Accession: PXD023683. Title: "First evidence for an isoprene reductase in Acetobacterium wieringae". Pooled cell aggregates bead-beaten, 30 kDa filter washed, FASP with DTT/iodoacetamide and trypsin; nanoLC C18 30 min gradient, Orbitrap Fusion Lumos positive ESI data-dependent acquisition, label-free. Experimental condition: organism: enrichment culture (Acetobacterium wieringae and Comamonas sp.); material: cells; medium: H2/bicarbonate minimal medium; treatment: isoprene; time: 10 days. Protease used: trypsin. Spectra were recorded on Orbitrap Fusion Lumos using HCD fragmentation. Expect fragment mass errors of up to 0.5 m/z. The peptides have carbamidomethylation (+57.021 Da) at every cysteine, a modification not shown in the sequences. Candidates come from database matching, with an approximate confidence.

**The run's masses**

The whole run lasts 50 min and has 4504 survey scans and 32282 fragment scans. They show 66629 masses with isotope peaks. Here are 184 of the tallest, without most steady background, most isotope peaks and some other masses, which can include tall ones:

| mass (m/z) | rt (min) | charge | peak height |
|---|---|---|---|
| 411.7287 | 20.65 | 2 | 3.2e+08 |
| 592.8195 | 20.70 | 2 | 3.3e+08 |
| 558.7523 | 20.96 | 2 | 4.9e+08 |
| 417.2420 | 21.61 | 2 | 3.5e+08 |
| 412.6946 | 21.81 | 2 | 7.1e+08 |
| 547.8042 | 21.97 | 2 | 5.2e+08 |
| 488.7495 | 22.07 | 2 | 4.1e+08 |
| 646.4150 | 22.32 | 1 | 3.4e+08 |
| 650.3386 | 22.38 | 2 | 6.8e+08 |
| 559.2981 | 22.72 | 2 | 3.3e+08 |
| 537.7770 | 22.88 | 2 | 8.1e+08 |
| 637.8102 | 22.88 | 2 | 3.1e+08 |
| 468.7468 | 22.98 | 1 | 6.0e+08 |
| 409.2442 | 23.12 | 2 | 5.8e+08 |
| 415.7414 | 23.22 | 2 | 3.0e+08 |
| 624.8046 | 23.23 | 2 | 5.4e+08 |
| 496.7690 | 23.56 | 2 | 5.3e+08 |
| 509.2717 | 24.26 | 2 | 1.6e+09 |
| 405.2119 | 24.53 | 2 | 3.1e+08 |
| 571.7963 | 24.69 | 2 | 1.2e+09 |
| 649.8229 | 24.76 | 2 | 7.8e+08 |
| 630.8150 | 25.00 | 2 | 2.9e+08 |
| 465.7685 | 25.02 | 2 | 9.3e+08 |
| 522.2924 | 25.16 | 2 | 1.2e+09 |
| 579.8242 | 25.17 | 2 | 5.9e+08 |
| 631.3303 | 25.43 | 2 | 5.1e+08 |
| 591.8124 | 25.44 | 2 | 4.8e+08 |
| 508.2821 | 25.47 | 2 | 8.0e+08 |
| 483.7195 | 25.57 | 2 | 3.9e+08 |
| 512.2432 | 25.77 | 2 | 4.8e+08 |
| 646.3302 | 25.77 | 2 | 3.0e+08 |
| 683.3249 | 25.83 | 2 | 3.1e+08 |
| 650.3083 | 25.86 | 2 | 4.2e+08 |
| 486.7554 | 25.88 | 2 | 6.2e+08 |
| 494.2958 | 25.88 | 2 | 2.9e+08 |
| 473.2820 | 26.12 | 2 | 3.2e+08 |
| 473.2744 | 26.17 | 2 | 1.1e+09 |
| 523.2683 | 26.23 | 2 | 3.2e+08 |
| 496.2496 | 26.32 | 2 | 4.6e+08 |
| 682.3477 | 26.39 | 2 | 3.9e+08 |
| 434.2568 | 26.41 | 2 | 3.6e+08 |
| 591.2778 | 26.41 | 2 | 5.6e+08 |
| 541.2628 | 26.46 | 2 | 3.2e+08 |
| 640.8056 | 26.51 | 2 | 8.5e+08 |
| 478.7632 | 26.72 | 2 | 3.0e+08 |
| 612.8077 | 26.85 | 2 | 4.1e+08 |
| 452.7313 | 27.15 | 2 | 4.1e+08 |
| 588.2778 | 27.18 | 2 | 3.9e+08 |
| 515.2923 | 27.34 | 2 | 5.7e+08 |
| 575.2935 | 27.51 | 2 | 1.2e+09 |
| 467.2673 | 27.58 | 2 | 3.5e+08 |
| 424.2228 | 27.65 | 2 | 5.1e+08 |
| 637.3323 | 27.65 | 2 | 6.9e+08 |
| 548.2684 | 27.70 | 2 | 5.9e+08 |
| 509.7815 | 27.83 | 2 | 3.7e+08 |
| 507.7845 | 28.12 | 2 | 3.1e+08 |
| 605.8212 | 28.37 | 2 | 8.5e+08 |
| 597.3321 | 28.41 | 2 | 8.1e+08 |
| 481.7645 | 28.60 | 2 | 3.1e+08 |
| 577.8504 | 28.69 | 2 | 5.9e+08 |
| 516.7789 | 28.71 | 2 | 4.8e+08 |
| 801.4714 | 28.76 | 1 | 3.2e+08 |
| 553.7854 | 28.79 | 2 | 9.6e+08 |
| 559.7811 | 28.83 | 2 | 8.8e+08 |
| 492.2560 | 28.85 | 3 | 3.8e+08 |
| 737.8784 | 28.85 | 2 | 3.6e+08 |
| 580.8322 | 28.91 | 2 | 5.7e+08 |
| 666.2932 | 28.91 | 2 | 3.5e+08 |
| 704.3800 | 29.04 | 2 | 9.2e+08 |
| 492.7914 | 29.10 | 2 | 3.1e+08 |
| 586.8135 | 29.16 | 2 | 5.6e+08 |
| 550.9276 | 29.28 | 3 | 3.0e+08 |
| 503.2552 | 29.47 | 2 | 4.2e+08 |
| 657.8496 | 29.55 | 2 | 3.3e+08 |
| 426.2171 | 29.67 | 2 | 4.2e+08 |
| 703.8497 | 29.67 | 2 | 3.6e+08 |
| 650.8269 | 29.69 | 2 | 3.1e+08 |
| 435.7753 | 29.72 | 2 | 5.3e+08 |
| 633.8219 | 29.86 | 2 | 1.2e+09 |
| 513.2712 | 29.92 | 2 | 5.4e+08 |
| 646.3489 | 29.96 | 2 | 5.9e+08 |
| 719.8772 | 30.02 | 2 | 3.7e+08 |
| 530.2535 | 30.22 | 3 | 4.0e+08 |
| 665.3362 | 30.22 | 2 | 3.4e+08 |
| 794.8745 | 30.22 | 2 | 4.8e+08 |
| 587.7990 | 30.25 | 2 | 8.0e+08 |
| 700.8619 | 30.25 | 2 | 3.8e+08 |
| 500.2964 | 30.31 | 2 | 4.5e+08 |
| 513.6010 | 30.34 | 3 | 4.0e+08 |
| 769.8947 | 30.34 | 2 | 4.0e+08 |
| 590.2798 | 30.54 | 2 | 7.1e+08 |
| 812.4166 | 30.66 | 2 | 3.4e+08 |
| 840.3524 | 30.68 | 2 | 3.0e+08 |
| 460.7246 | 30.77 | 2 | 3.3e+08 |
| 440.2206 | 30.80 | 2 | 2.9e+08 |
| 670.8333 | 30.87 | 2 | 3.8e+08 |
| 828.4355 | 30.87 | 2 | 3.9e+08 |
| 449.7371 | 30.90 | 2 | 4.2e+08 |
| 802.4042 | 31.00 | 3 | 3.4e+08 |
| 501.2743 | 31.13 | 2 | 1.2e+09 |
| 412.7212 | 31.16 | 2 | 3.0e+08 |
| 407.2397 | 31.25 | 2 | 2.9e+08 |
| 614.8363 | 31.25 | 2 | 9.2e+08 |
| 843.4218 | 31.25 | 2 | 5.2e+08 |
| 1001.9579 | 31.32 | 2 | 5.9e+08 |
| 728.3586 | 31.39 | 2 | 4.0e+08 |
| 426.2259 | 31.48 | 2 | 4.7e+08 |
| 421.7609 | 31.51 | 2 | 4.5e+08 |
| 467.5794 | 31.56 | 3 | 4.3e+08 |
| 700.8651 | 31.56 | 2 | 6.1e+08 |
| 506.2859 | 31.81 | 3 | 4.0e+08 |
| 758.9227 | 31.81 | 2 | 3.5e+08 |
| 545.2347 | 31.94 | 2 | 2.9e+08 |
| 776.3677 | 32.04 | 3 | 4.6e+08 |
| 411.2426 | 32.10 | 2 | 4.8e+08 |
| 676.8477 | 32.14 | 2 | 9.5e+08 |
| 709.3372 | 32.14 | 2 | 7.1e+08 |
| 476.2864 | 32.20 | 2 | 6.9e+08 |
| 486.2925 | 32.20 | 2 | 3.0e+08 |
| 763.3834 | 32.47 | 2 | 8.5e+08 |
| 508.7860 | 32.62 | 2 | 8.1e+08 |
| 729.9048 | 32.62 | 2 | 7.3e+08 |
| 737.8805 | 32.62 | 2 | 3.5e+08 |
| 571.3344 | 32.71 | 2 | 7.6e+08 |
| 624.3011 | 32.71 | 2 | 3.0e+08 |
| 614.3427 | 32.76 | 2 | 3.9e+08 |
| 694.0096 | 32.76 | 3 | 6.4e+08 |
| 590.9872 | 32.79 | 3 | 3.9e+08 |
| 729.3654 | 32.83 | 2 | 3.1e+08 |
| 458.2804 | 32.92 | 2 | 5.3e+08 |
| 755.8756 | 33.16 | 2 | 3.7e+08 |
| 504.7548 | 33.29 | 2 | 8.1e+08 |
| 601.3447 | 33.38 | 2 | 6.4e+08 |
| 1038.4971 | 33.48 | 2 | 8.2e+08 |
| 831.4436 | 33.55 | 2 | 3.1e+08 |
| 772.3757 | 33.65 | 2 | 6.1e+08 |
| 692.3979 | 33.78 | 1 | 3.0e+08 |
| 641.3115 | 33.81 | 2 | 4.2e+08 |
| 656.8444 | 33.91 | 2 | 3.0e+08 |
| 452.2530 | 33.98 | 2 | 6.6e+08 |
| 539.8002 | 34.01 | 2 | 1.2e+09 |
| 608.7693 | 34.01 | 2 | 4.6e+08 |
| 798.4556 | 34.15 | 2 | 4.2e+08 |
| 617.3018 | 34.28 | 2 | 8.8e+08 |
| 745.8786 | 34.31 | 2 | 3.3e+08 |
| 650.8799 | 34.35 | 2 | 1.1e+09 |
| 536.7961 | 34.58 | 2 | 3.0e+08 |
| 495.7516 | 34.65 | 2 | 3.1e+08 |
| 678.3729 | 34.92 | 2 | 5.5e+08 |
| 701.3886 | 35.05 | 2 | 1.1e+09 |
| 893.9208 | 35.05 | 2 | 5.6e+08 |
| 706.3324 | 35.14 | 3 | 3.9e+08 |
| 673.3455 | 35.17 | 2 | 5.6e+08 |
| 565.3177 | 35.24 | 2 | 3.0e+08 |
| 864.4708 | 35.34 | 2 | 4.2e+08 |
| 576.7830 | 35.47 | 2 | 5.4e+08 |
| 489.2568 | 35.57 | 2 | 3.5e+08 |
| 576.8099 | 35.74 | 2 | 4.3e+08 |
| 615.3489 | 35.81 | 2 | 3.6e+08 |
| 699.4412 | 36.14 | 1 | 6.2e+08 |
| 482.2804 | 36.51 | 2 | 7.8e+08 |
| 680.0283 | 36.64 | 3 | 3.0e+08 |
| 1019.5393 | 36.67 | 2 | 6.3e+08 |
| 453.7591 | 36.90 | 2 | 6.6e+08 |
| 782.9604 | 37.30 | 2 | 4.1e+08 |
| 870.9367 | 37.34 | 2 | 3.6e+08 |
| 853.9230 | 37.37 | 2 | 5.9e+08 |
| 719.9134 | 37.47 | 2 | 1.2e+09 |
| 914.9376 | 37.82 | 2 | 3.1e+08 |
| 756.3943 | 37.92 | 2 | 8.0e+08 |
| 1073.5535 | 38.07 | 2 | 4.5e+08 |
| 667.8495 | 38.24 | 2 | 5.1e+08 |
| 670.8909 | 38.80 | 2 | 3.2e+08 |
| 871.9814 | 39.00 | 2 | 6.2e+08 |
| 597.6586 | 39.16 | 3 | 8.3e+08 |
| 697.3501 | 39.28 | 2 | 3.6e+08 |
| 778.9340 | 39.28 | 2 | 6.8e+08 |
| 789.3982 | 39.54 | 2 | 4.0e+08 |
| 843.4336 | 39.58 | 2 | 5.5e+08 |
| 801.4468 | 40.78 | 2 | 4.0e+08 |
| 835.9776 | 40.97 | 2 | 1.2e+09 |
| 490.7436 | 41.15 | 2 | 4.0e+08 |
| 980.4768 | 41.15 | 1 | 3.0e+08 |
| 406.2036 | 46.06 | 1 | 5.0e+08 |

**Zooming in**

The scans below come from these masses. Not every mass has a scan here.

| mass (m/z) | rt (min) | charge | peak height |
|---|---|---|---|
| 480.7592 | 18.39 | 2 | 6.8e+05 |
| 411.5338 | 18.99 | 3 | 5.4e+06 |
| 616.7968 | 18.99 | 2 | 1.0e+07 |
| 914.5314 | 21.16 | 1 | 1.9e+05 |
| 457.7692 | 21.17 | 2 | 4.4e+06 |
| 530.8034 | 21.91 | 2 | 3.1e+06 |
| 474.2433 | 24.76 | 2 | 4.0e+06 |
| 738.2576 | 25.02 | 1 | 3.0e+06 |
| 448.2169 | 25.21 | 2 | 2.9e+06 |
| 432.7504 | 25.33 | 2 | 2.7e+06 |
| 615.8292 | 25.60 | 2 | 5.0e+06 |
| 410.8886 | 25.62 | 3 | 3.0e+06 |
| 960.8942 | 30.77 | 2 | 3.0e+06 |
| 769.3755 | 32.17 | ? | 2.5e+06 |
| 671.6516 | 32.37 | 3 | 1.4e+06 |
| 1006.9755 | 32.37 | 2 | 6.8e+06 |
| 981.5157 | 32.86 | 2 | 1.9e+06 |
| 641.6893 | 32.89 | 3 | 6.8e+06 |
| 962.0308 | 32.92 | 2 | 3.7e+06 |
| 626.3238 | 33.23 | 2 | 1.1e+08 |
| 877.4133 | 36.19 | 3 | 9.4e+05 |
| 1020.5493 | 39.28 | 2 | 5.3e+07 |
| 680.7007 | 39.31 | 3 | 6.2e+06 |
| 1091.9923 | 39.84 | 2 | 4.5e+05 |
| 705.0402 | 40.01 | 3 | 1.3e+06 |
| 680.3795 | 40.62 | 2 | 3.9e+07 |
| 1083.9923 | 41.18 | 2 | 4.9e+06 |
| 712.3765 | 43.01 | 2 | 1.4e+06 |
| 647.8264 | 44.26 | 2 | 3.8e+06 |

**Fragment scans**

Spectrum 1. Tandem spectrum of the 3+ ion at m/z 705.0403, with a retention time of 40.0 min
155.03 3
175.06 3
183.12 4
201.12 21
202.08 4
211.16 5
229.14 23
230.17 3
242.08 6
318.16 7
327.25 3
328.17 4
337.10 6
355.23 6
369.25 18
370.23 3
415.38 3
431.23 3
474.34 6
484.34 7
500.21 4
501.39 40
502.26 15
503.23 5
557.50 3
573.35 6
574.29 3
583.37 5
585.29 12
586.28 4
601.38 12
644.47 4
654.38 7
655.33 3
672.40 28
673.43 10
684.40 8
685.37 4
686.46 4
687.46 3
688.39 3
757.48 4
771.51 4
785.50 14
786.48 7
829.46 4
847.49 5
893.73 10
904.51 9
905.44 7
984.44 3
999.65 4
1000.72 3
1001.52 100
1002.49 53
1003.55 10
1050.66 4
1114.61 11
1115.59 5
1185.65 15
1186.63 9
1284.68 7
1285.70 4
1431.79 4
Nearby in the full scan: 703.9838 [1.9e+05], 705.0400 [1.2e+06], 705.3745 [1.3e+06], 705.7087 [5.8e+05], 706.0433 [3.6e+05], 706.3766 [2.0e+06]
Ion assignments: y1 = 175.06 | y3 = 369.25 | y4 = 484.34 | y5 = 585.29 | y6 = 684.40 | y7 = 847.49 | y8 = 904.51 | y9 = 1001.52 | y9^2 = 501.39 | y10 = 1114.61 | y11 = 1185.65 | y12 = 1284.68 | y13 = 1431.79 | y17^2 = 893.73 | b2 = 229.14 | b3 = 328.17 | b10 = 999.65 | b2-H2O = 211.16 | a2 = 201.12 | a7 = 654.38 | y3 isotope = 370.23 | y5 isotope = 586.28 | y6 isotope = 685.37 | b10 isotope = 1000.72 | y9 isotope = 1002.49 | y10 isotope = 1115.59 | y11 isotope = 1186.63 | y12 isotope = 1285.70
Possible sequences:
1) EVVPGSLFVAIPGYVTDGHR: secure, 99%

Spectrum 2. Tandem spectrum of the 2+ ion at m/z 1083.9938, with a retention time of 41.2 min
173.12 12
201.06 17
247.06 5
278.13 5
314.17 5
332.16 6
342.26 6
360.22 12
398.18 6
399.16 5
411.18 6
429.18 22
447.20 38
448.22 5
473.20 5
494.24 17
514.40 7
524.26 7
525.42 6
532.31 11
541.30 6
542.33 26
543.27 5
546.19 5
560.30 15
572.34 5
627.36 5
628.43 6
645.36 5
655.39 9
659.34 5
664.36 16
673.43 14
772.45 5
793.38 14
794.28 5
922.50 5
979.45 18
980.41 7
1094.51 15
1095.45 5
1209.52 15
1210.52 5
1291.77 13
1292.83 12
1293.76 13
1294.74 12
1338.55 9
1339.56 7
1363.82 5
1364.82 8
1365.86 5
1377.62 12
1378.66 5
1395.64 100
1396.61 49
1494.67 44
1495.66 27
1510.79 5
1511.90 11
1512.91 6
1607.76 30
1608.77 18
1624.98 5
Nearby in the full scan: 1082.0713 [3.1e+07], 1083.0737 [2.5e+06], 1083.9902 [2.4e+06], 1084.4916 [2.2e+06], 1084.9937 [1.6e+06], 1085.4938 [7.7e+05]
Ion assignments: y2 = 278.13 | y4 = 494.24 | y6 = 664.36 | y7 = 793.38 | y8 = 922.50 | y9 = 979.45 | y10 = 1094.51 | y11 = 1209.52 | y12 = 1338.55 | y13 = 1395.64 | y14 = 1494.67 | y15 = 1607.76 | b2 = 201.06 | b3 = 332.16 | b4 = 447.20 | b5 = 560.30 | b6 = 673.43 | b7 = 772.45 | y13-H2O = 1377.62 | b3-H2O = 314.17 | b4-H2O = 429.18 | b5-H2O = 542.33 | b6-H2O = 655.39 | a2 = 173.12 | a5 = 532.31 | a6 = 645.36 | b4 isotope = 448.22 | y7 isotope = 794.28 | y9 isotope = 980.41 | y10 isotope = 1095.45 | y11 isotope = 1210.52 | y12 isotope = 1339.56 | y13 isotope = 1396.61 | y14 isotope = 1495.66 | y15 isotope = 1608.77
Possible sequences:
1) SIMDILVGEDDGEEGLSEMK: secure, 99%

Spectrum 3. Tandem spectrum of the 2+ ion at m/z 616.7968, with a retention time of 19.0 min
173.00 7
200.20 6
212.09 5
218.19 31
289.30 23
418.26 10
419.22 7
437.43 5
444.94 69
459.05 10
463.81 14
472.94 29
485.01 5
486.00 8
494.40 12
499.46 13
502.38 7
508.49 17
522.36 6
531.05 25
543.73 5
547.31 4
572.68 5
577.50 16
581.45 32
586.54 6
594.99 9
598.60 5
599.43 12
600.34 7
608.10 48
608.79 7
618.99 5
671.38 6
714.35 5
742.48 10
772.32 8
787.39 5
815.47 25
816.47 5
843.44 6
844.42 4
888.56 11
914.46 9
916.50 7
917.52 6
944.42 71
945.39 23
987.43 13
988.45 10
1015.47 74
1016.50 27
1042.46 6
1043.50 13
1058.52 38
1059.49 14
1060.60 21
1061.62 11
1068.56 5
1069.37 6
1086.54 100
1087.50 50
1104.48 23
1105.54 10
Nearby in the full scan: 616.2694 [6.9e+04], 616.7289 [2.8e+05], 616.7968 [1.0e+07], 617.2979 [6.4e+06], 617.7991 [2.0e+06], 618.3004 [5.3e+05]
Ion assignments: y2 = 218.19 | y3 = 289.30 | y4 = 418.26 | y5 = 547.31 | y8 = 888.56 | y8^2 = 444.94 | y9^2 = 502.38 | y10 = 1060.60 | y10^2 = 531.05 | y11^2 = 581.45 | b2 = 173.00 | b8 = 815.47 | b9 = 944.42 | b9^2 = 472.94 | b10 = 1015.47 | b10^2 = 508.49 | b11 = 1086.54 | y2-H2O = 200.20 | y10-H2O = 1042.46 | y10-NH3 = 1043.50 | b3-H2O = 212.09 | b11-H2O = 1068.56 | a8 = 787.39 | a9 = 916.50 | precursor-H2O^2 = 608.10 | b8 isotope = 816.47 | b9 isotope = 945.39 | b10 isotope = 1016.50 | y10 isotope = 1061.62 | b11 isotope = 1087.50
Possible sequences:
1) ATGDNRAEEAAK: secure, 99%

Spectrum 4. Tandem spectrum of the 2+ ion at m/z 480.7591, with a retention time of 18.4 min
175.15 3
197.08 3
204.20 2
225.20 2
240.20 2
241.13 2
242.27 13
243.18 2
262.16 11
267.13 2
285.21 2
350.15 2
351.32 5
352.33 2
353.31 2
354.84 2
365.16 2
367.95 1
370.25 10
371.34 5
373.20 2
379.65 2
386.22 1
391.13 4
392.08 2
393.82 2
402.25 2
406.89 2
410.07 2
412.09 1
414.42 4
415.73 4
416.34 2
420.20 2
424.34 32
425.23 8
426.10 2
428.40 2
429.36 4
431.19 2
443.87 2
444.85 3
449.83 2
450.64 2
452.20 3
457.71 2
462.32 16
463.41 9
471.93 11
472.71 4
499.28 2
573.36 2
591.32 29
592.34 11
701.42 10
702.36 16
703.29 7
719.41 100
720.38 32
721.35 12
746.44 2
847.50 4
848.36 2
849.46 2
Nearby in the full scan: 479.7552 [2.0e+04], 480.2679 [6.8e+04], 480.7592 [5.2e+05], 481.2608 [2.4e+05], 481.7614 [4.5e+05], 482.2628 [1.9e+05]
Ion assignments: y1 = 175.15 | y2 = 262.16 | y3 = 391.13 | y4 = 462.32 | y5 = 591.32 | y6 = 719.41 | y7 = 847.50 | y7^2 = 424.34 | b2 = 242.27 | b3 = 370.25 | b4 = 499.28 | y6-H2O = 701.42 | y6-NH3 = 702.36 | b2-NH3 = 225.20 | precursor-H2O^2 = 471.93 | y5 isotope = 592.34 | y6-NH3 isotope = 703.29 | y6 isotope = 720.38 | y7 isotope = 848.36
Possible sequences:
1) LKQEAESR: secure, 99%

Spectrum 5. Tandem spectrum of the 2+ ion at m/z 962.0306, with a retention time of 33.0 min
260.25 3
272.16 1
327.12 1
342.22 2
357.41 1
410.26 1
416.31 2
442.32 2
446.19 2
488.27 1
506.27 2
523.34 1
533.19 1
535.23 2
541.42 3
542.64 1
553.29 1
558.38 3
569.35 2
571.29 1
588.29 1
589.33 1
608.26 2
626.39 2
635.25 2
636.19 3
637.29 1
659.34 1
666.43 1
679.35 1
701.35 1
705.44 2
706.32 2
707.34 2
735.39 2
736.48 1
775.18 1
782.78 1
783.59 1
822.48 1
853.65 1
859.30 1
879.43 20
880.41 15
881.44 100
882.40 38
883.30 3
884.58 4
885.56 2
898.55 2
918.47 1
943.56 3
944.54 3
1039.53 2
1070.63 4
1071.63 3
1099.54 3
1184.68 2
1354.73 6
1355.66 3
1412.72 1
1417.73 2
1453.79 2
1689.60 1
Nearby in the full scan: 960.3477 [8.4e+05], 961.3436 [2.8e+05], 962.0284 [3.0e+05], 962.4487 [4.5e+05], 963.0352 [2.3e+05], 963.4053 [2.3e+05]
Ion assignments: y2 = 260.25 | y6 = 558.38 | y9 = 884.58 | y11 = 1070.63 | y14 = 1354.73 | b5 = 569.35 | y9 isotope = 885.56 | y11 isotope = 1071.63 | y14 isotope = 1355.66
Possible sequences:
1) KVELVGNIGEPNDAAGVLK: secure, 99%

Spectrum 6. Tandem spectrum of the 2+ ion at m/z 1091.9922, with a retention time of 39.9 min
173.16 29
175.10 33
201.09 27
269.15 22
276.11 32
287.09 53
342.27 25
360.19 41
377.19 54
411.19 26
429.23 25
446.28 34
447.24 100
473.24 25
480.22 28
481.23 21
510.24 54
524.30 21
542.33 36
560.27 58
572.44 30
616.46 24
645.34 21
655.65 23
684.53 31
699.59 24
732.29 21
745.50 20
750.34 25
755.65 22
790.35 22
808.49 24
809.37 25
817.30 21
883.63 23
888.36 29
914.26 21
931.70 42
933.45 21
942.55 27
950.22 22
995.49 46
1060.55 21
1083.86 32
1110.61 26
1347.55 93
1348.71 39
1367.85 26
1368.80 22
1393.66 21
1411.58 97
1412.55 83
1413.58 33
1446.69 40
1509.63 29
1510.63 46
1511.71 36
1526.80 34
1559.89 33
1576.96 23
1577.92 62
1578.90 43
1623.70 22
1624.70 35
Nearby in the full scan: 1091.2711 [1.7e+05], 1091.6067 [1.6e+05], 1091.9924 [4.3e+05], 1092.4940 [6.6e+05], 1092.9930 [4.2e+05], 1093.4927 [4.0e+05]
Relative to scan 2, the neutral mass is about 16.00 Da heavier. Recurring here: scan 2's b2, b4 and b5. Shifted by that mass: scan 2's y4 to 510.24, y7 to 809.37, y9 to 995.49, y10 to 1110.61, y13 to 1411.58.
Ion assignments: y4 = 510.24 | y7 = 809.37 | y9 = 995.49 | y10 = 1110.61 | y13 = 1411.58 | y14 = 1510.63 | y15 = 1623.70 | b2 = 201.09 | b4 = 447.24 | b5 = 560.27 | y2-H2O = 276.11 | b4-H2O = 429.23 | b5-H2O = 542.33 | a2 = 173.16 | a6 = 645.34 | y13 isotope = 1412.55 | y14 isotope = 1511.71
Possible sequences:
1) SIMDILVGEDDGEEGLSEM[+15.9949]K: probable, 90%

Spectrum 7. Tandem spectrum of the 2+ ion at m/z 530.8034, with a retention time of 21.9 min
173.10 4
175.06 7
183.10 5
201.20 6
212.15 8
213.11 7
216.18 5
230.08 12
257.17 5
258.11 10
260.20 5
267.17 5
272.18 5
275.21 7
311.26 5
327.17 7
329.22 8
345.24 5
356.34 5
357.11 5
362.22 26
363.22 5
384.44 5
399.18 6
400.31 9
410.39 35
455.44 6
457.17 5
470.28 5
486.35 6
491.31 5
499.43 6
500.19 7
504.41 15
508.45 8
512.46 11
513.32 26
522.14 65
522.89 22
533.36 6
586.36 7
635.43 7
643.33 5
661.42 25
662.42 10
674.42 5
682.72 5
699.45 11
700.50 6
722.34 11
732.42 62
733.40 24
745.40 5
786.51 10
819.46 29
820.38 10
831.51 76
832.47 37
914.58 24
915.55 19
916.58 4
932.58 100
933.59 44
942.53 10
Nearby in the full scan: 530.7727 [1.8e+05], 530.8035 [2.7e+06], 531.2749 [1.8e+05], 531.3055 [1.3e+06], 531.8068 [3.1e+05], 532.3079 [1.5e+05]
Ion assignments: y2 = 275.21 | y3 = 362.22 | y6 = 661.42 | y7 = 732.42 | y8 = 831.51 | y9 = 932.58 | b2 = 230.08 | b3 = 329.22 | b4 = 400.31 | b6 = 586.36 | b7 = 699.45 | b8 = 786.51 | b9 = 914.58 | y2-H2O = 257.17 | y3-NH3 = 345.24 | y6-H2O = 643.33 | b2-H2O = 212.15 | b3-H2O = 311.26 | precursor-H2O^2 = 522.14 | y3 isotope = 363.22 | y6 isotope = 662.42 | b7 isotope = 700.50 | y7 isotope = 733.40 | y8 isotope = 832.47 | y9 isotope = 933.59
Possible sequences:
1) KTVAEGISQK: secure, 99%

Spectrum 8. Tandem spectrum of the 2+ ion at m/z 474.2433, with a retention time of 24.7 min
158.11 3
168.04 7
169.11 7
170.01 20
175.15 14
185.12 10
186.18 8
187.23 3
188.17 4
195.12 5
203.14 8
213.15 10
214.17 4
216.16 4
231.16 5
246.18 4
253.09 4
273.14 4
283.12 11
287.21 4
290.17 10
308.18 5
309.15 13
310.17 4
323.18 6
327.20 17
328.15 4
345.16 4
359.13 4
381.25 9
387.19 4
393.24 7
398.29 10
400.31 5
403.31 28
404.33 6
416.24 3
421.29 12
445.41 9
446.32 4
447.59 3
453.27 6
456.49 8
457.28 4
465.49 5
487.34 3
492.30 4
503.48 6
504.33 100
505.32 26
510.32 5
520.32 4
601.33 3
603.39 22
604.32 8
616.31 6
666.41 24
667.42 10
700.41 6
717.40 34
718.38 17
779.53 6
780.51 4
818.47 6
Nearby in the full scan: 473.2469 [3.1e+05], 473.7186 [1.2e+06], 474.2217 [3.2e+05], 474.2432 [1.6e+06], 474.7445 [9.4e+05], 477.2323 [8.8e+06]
Ion assignments: y1 = 175.15 | y2 = 290.17 | y3 = 403.31 | y4 = 504.33 | y5 = 603.39 | y6 = 717.40 | y7 = 818.47 | b2 = 231.16 | b3 = 345.16 | y1-NH3 = 158.11 | y2-NH3 = 273.14 | y4-NH3 = 487.34 | y6-NH3 = 700.41 | b2-H2O = 213.15 | b3-H2O = 327.20 | a2 = 203.14 | a4 = 416.24 | y3 isotope = 404.33 | y4 isotope = 505.32 | y5 isotope = 604.32 | y6 isotope = 718.38
Possible sequences:
1) ETNVTLDR: secure, 99%

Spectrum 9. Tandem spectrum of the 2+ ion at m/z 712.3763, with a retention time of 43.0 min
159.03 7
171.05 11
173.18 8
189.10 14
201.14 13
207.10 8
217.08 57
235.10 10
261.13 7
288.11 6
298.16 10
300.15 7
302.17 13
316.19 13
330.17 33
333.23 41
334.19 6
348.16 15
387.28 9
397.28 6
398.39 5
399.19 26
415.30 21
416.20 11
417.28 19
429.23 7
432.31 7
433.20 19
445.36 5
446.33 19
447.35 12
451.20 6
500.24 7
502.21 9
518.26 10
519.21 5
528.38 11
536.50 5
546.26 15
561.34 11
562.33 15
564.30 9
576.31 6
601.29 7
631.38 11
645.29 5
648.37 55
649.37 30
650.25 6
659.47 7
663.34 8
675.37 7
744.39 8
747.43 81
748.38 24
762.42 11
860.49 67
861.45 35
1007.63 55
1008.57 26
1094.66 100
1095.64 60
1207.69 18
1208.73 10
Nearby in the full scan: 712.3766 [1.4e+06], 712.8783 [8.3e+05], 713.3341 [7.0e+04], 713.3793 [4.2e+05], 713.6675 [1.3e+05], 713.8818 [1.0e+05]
Ion assignments: y2 = 333.23 | y3 = 446.33 | y4 = 561.34 | y5 = 648.37 | y6 = 747.43 | y7 = 860.49 | y8 = 1007.63 | y9 = 1094.66 | y10 = 1207.69 | b2 = 217.08 | b3 = 330.17 | b4 = 417.28 | b5 = 564.30 | y2-NH3 = 316.19 | y3-NH3 = 429.23 | y5-NH3 = 631.38 | b4-H2O = 399.19 | b5-H2O = 546.26 | b6-H2O = 659.47 | a2 = 189.10 | a3 = 302.17 | imm(W) = 159.03 | y5 isotope = 649.37 | y6 isotope = 748.38 | y7 isotope = 861.45 | y8 isotope = 1008.57 | y9 isotope = 1095.64 | y10 isotope = 1208.73
Possible sequences:
1) TDISFIVSDIWK: secure, 99%

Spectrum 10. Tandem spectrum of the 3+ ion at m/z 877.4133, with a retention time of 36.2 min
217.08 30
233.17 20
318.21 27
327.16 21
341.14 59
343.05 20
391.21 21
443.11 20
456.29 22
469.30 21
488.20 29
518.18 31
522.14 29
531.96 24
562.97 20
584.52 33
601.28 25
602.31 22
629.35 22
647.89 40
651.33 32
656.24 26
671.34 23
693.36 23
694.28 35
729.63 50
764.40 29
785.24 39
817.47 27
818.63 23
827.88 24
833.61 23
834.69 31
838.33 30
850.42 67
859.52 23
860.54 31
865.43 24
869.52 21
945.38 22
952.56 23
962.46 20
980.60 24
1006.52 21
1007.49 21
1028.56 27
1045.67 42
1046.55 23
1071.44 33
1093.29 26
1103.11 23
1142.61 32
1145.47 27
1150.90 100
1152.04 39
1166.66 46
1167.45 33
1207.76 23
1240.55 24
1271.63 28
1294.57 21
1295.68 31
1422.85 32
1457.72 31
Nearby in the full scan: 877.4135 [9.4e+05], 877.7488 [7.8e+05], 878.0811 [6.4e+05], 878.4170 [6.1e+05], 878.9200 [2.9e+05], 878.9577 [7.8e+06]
Ion assignments: y6 = 693.36 | y7 = 764.40 | y8 = 865.43 | y11 = 1166.66 | y12 = 1294.57 | y12^2 = 647.89 | y13 = 1457.72 | y13^2 = 729.63 | y15^2 = 850.42 | y17^2 = 980.60 | y20^2 = 1150.90 | y21^2 = 1207.76 | b2 = 217.08 | b6 = 671.34 | y19-H2O^2 = 1093.29 | a10 = 1145.47
Possible sequences:
1) TDNPNEFIIEYKDDATAFNGEVK: secure, 99%

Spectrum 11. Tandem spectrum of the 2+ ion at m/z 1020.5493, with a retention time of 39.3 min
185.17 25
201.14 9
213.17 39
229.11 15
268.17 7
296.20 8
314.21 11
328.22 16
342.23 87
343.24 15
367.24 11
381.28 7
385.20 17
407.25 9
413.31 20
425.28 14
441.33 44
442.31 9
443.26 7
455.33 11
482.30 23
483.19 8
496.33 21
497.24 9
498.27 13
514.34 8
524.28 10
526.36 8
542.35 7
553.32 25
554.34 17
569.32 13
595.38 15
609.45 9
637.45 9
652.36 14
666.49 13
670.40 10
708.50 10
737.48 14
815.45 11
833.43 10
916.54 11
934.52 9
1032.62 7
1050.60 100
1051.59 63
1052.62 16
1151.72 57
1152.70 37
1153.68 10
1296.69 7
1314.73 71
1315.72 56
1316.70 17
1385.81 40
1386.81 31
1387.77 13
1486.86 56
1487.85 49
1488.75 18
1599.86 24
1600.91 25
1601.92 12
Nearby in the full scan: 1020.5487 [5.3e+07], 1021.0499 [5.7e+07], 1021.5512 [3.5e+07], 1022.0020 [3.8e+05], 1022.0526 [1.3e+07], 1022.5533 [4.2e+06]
Ion assignments: y3 = 381.28 | y4 = 482.30 | y5 = 553.32 | y6 = 666.49 | y7 = 737.48 | y10 = 1050.60 | y11 = 1151.72 | y12 = 1314.73 | y13 = 1385.81 | y14 = 1486.86 | y15 = 1599.86 | b2 = 213.17 | b3 = 342.23 | b4 = 441.33 | y2-NH3 = 201.14 | y10-H2O = 1032.62 | y12-H2O = 1296.69 | b6-H2O = 637.45 | b7-H2O = 708.50 | a2 = 185.17 | a3 = 314.21 | a4 = 413.31 | a5 = 526.36 | b4 isotope = 442.31 | y4 isotope = 483.19 | y10 isotope = 1051.59 | y11 isotope = 1152.70 | y12 isotope = 1315.72 | y13 isotope = 1386.81 | y15 isotope = 1600.91
Possible sequences:
1) LVEVLTAYTPSEALATYAK: secure, 99%

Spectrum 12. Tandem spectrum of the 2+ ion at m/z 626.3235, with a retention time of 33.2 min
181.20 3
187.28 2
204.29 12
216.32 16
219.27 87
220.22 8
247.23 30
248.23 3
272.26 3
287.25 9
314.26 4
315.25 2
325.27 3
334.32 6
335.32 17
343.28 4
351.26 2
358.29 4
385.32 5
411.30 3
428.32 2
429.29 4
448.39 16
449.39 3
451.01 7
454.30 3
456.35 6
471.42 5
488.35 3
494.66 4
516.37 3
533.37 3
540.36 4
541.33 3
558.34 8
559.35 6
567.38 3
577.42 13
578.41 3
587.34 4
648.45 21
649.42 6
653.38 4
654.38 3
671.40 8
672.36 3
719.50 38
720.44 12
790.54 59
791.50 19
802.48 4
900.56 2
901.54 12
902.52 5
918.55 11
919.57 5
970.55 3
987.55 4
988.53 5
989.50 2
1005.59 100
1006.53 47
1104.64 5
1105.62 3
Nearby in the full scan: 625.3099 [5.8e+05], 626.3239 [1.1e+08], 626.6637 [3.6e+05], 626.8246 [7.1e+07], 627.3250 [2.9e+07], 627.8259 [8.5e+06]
Ion assignments: y2 = 204.29 | y3 = 335.32 | y4 = 448.39 | y5 = 577.42 | y6 = 648.45 | y7 = 719.50 | y8 = 790.54 | y9 = 918.55 | y10 = 1005.59 | y11 = 1104.64 | b2 = 247.23 | b3 = 334.32 | b5 = 533.37 | b11 = 1105.62 | y2-NH3 = 187.28 | y9-NH3 = 901.54 | y10-H2O = 987.55 | y10-NH3 = 988.53 | b5-NH3 = 516.37 | b6-NH3 = 587.34 | a2 = 219.27 | y4 isotope = 449.39 | y5 isotope = 578.41 | y6 isotope = 649.42 | y7 isotope = 720.44 | y8 isotope = 791.50 | y9-NH3 isotope = 902.52 | y9 isotope = 919.57 | y10-NH3 isotope = 989.50 | y10 isotope = 1006.53
Possible sequences:
1) FVSQAAAELMGK: secure, 99%

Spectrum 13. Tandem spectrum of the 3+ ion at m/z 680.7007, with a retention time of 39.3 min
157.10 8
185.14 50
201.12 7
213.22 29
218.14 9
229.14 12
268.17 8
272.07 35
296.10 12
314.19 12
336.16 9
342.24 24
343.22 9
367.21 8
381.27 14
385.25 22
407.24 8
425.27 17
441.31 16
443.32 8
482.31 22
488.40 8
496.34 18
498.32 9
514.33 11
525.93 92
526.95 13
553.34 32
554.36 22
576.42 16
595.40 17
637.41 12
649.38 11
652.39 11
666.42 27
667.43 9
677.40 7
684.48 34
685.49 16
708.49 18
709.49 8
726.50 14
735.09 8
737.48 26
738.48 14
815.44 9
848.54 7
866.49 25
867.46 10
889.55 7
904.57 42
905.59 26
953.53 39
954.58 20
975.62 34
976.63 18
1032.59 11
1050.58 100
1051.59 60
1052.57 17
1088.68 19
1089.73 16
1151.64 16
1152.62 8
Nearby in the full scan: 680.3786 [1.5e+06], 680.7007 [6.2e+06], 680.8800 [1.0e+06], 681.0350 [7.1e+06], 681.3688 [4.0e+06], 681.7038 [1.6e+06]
Same neutral mass as scan 11, in a different charge state and at about the same time. Recurring here: scan 11's b4, y3, y4, y5, y6, y7, y10 and y11.
Ion assignments: y2 = 218.14 | y3 = 381.27 | y4 = 482.31 | y5 = 553.34 | y6 = 666.42 | y7 = 737.48 | y8 = 866.49 | y9 = 953.53 | y10 = 1050.58 | y10^2 = 525.93 | y11 = 1151.64 | y11^2 = 576.42 | b2 = 213.22 | b3 = 342.24 | b4 = 441.31 | b7 = 726.50 | b8 = 889.55 | b12^2 = 652.39 | y2-NH3 = 201.12 | y8-H2O = 848.54 | y10-H2O = 1032.59 | y13-H2O^2 = 684.48 | b6-H2O = 637.41 | b7-H2O = 708.49 | a2 = 185.14 | a3 = 314.19 | y6 isotope = 667.43 | b7-H2O isotope = 709.49 | y7 isotope = 738.48 | y8 isotope = 867.46 | y9 isotope = 954.58 | y10 isotope = 1051.59 | y11 isotope = 1152.62
Possible sequences:
1) LVEVLTAYTPSEALATYAK: secure, 99%

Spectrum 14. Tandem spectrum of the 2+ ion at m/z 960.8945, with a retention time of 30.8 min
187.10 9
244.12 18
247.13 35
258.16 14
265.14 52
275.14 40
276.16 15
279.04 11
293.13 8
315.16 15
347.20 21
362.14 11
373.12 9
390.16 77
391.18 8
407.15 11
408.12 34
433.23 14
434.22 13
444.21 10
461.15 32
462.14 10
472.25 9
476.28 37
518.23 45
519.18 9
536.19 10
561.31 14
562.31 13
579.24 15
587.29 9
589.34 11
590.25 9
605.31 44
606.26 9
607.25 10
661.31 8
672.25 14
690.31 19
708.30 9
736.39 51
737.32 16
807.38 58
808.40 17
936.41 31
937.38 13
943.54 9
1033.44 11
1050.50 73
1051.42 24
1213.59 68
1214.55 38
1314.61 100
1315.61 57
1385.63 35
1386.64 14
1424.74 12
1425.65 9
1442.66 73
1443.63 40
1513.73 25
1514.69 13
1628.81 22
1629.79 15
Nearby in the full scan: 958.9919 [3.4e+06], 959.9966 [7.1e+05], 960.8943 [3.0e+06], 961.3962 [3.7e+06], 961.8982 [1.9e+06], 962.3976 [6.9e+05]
Ion assignments: y2 = 276.16 | y3 = 347.20 | y4 = 476.28 | y5 = 605.31 | y6 = 736.39 | y7 = 807.38 | y8 = 936.41 | y9 = 1050.50 | y10 = 1213.59 | y11 = 1314.61 | y12 = 1385.63 | y13 = 1442.66 | y14 = 1513.73 | y15 = 1628.81 | b2 = 293.13 | b3 = 408.12 | b5 = 536.19 | b6 = 607.25 | b7 = 708.30 | y2-H2O = 258.16 | y5-H2O = 587.29 | y9-NH3 = 1033.44 | y13-H2O = 1424.74 | b2-H2O = 275.14 | b3-H2O = 390.16 | b4-H2O = 461.15 | b5-H2O = 518.23 | b6-H2O = 589.34 | b7-H2O = 690.31 | a2 = 265.14 | a6 = 579.24 | b3-H2O isotope = 391.18 | b4-H2O isotope = 462.14 | b5-H2O isotope = 519.18 | y5 isotope = 606.26 | y6 isotope = 737.32 | y7 isotope = 808.40 | y8 isotope = 937.38 | y9 isotope = 1051.42 | y10 isotope = 1214.55 | y11 isotope = 1315.61 | y12 isotope = 1386.64 | y13 isotope = 1443.63 | y14 isotope = 1514.69 | y15 isotope = 1629.79
Possible sequences:
1) EYDAGATYNEAMEEAEK: secure, 99%

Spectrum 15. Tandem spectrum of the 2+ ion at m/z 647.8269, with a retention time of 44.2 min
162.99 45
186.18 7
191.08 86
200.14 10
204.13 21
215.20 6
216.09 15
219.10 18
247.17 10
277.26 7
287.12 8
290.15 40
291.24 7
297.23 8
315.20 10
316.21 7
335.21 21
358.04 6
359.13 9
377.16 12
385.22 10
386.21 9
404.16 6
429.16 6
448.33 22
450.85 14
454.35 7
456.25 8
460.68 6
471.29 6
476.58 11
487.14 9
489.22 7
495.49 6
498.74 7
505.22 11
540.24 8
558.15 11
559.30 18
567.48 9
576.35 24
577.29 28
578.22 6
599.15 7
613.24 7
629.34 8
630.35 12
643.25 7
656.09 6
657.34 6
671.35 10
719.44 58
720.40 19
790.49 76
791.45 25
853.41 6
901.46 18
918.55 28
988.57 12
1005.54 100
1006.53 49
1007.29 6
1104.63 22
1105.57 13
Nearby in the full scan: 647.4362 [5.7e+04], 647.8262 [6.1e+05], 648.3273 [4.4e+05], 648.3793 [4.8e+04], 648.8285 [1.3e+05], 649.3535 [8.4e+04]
Compared with scan 12, the neutral mass is about 43.01 Da heavier. Shared peaks include that scan's y3, y4, y5, y7, y8, y9, y10 and y11. Shifted by that mass: scan 12's b2 to 290.15, b3 to 377.16, b5 to 576.35.
Ion assignments: y2 = 204.13 | y3 = 335.21 | y4 = 448.33 | y5 = 577.29 | y7 = 719.44 | y8 = 790.49 | y9 = 918.55 | y10 = 1005.54 | y11 = 1104.63 | b1 = 191.08 | b2 = 290.15 | b3 = 377.16 | b4 = 505.22 | b5 = 576.35 | y2-H2O = 186.18 | y9-NH3 = 901.46 | y10-NH3 = 988.57 | b3-H2O = 359.13 | b6-H2O = 629.34 | a1 = 162.99 | b5-NH3 or y5-H2O = 559.30 | b6-NH3 or y6-H2O = 630.35 | y5 isotope = 578.22 | y7 isotope = 720.40 | y8 isotope = 791.45 | y10 isotope = 1006.53 | y11 isotope = 1105.57
Possible sequences:
1) [+43.0058]-FVSQAAAELMGK: probable, 90%

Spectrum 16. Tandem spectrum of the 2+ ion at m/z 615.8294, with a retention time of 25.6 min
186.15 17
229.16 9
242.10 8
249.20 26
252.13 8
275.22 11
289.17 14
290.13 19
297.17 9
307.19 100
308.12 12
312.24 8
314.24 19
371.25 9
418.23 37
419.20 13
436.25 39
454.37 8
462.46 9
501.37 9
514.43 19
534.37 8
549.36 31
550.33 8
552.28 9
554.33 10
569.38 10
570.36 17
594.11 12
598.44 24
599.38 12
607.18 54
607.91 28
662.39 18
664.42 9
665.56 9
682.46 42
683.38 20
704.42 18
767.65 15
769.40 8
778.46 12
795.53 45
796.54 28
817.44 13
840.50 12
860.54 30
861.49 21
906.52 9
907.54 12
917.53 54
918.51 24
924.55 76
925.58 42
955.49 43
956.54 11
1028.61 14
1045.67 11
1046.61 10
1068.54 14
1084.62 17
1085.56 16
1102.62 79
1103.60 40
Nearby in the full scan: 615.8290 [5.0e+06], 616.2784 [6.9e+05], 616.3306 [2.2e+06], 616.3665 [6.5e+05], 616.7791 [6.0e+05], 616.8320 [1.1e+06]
Ion assignments: y2 = 307.19 | y3 = 436.25 | y4 = 549.36 | y5 = 662.39 | y7 = 860.54 | y8 = 917.53 | y9 = 1045.67 | y10 = 1102.62 | b2 = 186.15 | b3 = 314.24 | b4 = 371.25 | b6 = 569.38 | b7 = 682.46 | b8 = 795.53 | b9 = 924.55 | b10 = 1084.62 | y2-H2O = 289.17 | y2-NH3 = 290.13 | y3-H2O = 418.23 | y9-NH3 = 1028.61 | b3-NH3 = 297.17 | b7-H2O = 664.42 | b8-NH3 = 778.46 | b9-H2O = 906.52 | b9-NH3 = 907.54 | b6-NH3 or y10^2 = 552.28 | precursor-H2O^2 = 607.18 | y4 isotope = 550.33 | b7 isotope = 683.38 | b8 isotope = 796.54 | y7 isotope = 861.49 | y8 isotope = 918.51 | b9 isotope = 925.58 | y10 isotope = 1103.60
Possible sequences:
1) KGQGPTLIECK: secure, 99%

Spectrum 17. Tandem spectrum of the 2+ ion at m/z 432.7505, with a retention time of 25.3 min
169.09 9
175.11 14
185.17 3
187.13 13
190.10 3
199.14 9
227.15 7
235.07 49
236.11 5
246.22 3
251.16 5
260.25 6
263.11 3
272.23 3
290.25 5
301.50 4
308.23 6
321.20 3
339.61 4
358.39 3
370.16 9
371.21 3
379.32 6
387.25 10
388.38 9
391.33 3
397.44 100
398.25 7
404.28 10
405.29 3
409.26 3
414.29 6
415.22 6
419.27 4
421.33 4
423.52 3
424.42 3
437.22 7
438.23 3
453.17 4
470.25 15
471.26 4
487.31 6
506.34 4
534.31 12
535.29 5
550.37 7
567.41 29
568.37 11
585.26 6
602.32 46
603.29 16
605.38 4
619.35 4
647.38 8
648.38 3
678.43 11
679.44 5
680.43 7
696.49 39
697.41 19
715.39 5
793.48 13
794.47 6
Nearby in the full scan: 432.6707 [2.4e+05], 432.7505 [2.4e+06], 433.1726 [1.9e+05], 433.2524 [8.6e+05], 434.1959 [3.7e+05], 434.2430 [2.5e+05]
Ion assignments: none made
Possible sequences: no peptide assigned

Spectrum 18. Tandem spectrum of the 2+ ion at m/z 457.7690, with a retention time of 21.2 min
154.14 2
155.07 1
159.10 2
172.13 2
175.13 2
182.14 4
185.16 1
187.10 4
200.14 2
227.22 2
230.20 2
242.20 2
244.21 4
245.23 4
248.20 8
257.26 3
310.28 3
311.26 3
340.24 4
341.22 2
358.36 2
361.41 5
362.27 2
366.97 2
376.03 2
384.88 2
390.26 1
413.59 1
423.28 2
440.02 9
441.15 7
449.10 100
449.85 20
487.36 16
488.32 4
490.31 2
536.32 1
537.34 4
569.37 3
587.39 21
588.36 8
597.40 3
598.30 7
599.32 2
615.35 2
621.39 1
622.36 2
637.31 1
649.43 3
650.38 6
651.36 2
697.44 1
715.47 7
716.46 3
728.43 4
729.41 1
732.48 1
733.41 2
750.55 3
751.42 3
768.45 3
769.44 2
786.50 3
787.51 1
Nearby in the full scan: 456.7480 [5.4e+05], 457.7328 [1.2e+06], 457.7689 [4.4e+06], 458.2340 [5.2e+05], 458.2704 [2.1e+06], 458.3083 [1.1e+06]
Ion assignments: y2 = 248.20 | y3 = 361.41 | y5 = 587.39 | y6 = 715.47 | y7 = 786.50 | b2 = 200.14 | y5-H2O = 569.37 | b2-H2O = 182.14 | b3-H2O = 310.28 | b5-NH3 = 537.34 | b6-H2O = 649.43 | b6-NH3 = 650.38 | precursor-H2O^2 = 449.10 | y3 isotope = 362.27 | y5 isotope = 588.36 | b6-NH3 isotope = 651.36 | y6 isotope = 716.46 | y7 isotope = 787.51
Possible sequences:
1) QAKPELTK: secure, 98%

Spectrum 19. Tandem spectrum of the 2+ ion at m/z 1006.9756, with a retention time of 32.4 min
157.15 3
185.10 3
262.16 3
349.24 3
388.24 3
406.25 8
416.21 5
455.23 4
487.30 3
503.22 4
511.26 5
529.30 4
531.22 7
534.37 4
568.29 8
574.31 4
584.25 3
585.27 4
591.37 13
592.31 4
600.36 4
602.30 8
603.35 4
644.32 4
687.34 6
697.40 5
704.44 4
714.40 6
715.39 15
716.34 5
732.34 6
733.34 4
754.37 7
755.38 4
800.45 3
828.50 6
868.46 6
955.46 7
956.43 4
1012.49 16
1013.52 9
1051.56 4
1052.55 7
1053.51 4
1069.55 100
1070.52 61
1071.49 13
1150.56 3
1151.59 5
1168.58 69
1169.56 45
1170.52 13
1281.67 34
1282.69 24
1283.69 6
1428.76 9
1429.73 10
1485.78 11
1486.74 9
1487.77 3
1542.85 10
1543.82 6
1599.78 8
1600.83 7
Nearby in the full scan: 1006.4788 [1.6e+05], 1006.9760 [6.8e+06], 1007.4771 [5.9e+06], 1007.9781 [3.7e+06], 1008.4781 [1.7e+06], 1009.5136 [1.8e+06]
Ion assignments: y2 = 262.16 | y3 = 349.24 | y4 = 406.25 | y5 = 534.37 | y6 = 591.37 | y7 = 754.37 | y8 = 868.46 | y9 = 955.46 | y10 = 1012.49 | y11 = 1069.55 | y12 = 1168.58 | y13 = 1281.67 | y14 = 1428.76 | y15 = 1485.78 | y16 = 1542.85 | y17 = 1599.78 | y17^2 = 800.45 | b2 = 185.10 | b7 = 585.27 | b8 = 732.34 | y4-H2O = 388.24 | y6-NH3 = 574.31 | y11-H2O = 1051.56 | y11-NH3 = 1052.55 | y12-H2O = 1150.56 | y12-NH3 = 1151.59 | b6-NH3 = 511.26 | b7-NH3 = 568.29 | b8-H2O = 714.40 | b8-NH3 = 715.39 | b9-NH3 = 828.50 | a8 = 704.44 | y6 isotope = 592.31 | b8-NH3 isotope = 716.34 | y7 isotope = 755.38 | y9 isotope = 956.43 | y10 isotope = 1013.52 | y11-NH3 isotope = 1053.51 | y11 isotope = 1070.52 | y12 isotope = 1169.56 | y13 isotope = 1282.69 | y14 isotope = 1429.73 | y15 isotope = 1486.74 | y16 isotope = 1543.82 | y17 isotope = 1600.83
Possible sequences:
1) ALDNGGGFIVGGSNYGQGSSR: secure, 99%

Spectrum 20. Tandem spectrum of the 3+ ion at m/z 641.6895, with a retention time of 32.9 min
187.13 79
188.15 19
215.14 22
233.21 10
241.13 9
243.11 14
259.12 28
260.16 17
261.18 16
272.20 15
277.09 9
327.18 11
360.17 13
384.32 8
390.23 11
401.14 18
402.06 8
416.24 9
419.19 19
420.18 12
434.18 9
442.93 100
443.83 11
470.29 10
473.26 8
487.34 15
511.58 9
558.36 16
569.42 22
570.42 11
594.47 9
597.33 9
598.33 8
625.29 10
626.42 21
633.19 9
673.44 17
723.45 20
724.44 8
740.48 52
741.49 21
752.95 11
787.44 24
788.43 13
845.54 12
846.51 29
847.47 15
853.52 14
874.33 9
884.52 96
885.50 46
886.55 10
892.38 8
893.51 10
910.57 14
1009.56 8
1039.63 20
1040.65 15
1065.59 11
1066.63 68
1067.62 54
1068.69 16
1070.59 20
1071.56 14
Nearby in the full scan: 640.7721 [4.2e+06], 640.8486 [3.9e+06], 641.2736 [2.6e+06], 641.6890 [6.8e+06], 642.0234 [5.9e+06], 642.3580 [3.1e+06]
The same neutral mass as scan 5, in a different charge state and at about the same time. Recurring here: scan 5's b5, y6, y9 and y11.
Ion assignments: y4 = 416.24 | y5 = 487.34 | y6 = 558.36 | y7 = 673.44 | y8 = 787.44 | y9 = 884.52 | y9^2 = 442.93 | y11 = 1070.59 | b4 = 470.29 | b5 = 569.42 | b6 = 626.42 | b7 = 740.48 | b8 = 853.52 | b9 = 910.57 | b10 = 1039.63 | b7-NH3 = 723.45 | b5 isotope = 570.42 | b7-NH3 isotope = 724.44 | b7 isotope = 741.49 | y8 isotope = 788.43 | y9 isotope = 885.50 | b10 isotope = 1040.65 | y11 isotope = 1071.56
Possible sequences:
1) KVELVGNIGEPNDAAGVLK: secure, 99%

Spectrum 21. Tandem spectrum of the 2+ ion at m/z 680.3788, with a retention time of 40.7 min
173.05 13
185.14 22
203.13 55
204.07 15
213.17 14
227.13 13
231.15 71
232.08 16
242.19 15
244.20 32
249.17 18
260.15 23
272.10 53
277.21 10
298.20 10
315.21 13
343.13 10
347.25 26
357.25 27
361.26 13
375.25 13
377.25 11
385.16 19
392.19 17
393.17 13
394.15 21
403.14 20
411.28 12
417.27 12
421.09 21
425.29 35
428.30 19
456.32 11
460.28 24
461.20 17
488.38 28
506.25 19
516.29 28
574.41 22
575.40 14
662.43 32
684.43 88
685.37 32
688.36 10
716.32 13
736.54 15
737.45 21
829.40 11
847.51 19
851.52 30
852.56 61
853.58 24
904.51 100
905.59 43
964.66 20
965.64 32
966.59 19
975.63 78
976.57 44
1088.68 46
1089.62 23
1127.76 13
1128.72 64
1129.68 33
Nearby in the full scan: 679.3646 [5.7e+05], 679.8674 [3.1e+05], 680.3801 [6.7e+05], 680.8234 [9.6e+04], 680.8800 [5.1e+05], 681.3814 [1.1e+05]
Ion assignments: y2 = 260.15 | y3 = 375.25 | y4 = 488.38 | y6 = 684.43 | y7 = 847.51 | y8 = 904.51 | y9 = 975.63 | y10 = 1088.68 | b2 = 173.05 | b3 = 272.10 | b4 = 385.16 | b5 = 456.32 | y2-H2O = 242.19 | a3 = 244.20 | a5 = 428.30 | a4 or y3-H2O = 357.25 | y6 isotope = 685.37 | y8 isotope = 905.59 | y9 isotope = 976.57 | y10 isotope = 1089.62
Possible sequences:
1) N[+0.9840]GVLAGYPVLDLK: secure, 98%

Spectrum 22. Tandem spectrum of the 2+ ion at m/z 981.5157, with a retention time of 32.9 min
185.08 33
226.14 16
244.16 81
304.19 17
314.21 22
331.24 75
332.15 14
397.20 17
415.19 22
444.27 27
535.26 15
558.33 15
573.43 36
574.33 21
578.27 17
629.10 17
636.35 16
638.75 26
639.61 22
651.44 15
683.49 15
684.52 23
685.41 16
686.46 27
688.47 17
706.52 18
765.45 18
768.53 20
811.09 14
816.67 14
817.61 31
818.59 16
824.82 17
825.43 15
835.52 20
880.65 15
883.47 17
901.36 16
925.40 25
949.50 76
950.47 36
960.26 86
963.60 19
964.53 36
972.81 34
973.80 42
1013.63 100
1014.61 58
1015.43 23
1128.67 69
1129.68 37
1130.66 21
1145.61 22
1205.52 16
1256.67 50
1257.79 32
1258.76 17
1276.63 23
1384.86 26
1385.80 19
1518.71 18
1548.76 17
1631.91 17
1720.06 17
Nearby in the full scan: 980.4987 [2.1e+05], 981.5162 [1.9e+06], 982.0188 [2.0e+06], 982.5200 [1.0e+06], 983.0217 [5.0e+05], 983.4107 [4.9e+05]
Ion assignments: y2 = 244.16 | y3 = 331.24 | y4 = 444.27 | y5 = 573.43 | y6 = 686.46 | y7 = 817.61 | y9 = 1013.63 | y10 = 1128.67 | y11 = 1256.67 | y11^2 = 629.10 | y12 = 1384.86 | y14^2 = 825.43 | b2 = 185.08 | b3 = 314.21 | b4 = 415.19 | b5 = 578.27 | b6 = 706.52 | b8 = 949.50 | b10 = 1145.61 | b11 = 1276.63 | b13 = 1518.71 | b14 = 1631.91 | y2-H2O = 226.14 | y13-H2O^2 = 765.45 | y15-H2O^2 = 880.65 | b4-H2O = 397.20 | b6-H2O = 688.47 | precursor-H2O^2 = 972.81 | y7 isotope = 818.59 | b8 isotope = 950.47 | y9 isotope = 1014.61 | y10 isotope = 1129.68 | y11 isotope = 1257.79 | y12 isotope = 1385.80
Possible sequences:
1) IAETYQKDPVMIEISPK: secure, 99%

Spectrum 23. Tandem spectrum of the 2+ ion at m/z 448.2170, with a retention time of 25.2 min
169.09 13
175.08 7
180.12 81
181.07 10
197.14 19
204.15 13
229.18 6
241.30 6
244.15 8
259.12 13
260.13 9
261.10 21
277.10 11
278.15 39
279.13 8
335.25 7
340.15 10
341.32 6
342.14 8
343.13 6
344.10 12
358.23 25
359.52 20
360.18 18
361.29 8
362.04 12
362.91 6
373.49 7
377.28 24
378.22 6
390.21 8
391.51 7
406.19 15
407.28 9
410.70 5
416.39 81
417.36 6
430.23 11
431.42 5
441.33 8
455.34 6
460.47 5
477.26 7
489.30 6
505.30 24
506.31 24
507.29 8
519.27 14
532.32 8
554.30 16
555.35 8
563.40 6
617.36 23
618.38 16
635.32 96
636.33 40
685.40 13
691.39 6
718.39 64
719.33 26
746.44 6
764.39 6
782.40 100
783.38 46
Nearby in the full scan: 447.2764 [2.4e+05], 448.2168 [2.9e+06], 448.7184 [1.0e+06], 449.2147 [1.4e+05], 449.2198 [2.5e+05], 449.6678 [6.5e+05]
Ion assignments: y2 = 278.15 | y3 = 377.28 | y4 = 506.31 | y5 = 635.32 | y6 = 782.40 | b2 = 261.10 | b3 = 390.21 | b4 = 519.27 | y4-NH3 = 489.30 | y5-H2O = 617.36 | y6-H2O = 764.39 | y3 isotope = 378.22 | y4 isotope = 507.29 | y5 isotope = 636.33 | y6 isotope = 783.38
Possible sequences:
1) LM[+15.9949]EEVMK: probable, 85%

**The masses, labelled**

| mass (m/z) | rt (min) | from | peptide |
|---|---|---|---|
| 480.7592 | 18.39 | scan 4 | LKQEAESR |
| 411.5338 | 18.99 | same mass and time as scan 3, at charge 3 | ATGDNRAEEAAK |
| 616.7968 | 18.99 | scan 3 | ATGDNRAEEAAK |
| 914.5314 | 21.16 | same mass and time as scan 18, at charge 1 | QAKPELTK |
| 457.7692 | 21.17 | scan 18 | QAKPELTK |
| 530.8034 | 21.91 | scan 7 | KTVAEGISQK |
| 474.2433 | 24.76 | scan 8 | ETNVTLDR |
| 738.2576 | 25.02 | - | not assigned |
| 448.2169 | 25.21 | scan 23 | LM[+15.9949]EEVMK |
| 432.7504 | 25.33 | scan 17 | not assigned |
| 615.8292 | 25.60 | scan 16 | KGQGPTLIECK |
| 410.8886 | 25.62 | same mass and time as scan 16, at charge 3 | KGQGPTLIECK |
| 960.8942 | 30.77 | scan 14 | EYDAGATYNEAMEEAEK |
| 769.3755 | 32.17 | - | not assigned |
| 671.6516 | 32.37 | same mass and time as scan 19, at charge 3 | ALDNGGGFIVGGSNYGQGSSR |
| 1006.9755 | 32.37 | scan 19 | ALDNGGGFIVGGSNYGQGSSR |
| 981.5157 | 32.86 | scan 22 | IAETYQKDPVMIEISPK |
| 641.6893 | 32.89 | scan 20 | KVELVGNIGEPNDAAGVLK |
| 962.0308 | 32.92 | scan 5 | KVELVGNIGEPNDAAGVLK |
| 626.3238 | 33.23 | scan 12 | FVSQAAAELMGK |
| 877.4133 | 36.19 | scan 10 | TDNPNEFIIEYKDDATAFNGEVK |
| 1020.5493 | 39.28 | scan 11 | LVEVLTAYTPSEALATYAK |
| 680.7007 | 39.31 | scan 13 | LVEVLTAYTPSEALATYAK |
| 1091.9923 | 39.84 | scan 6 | SIMDILVGEDDGEEGLSEM[+15.9949]K |
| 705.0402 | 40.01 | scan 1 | EVVPGSLFVAIPGYVTDGHR |
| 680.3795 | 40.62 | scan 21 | N[+0.9840]GVLAGYPVLDLK |
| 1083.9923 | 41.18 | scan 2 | SIMDILVGEDDGEEGLSEMK |
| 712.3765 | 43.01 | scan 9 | TDISFIVSDIWK |
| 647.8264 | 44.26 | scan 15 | [+43.0058]-FVSQAAAELMGK |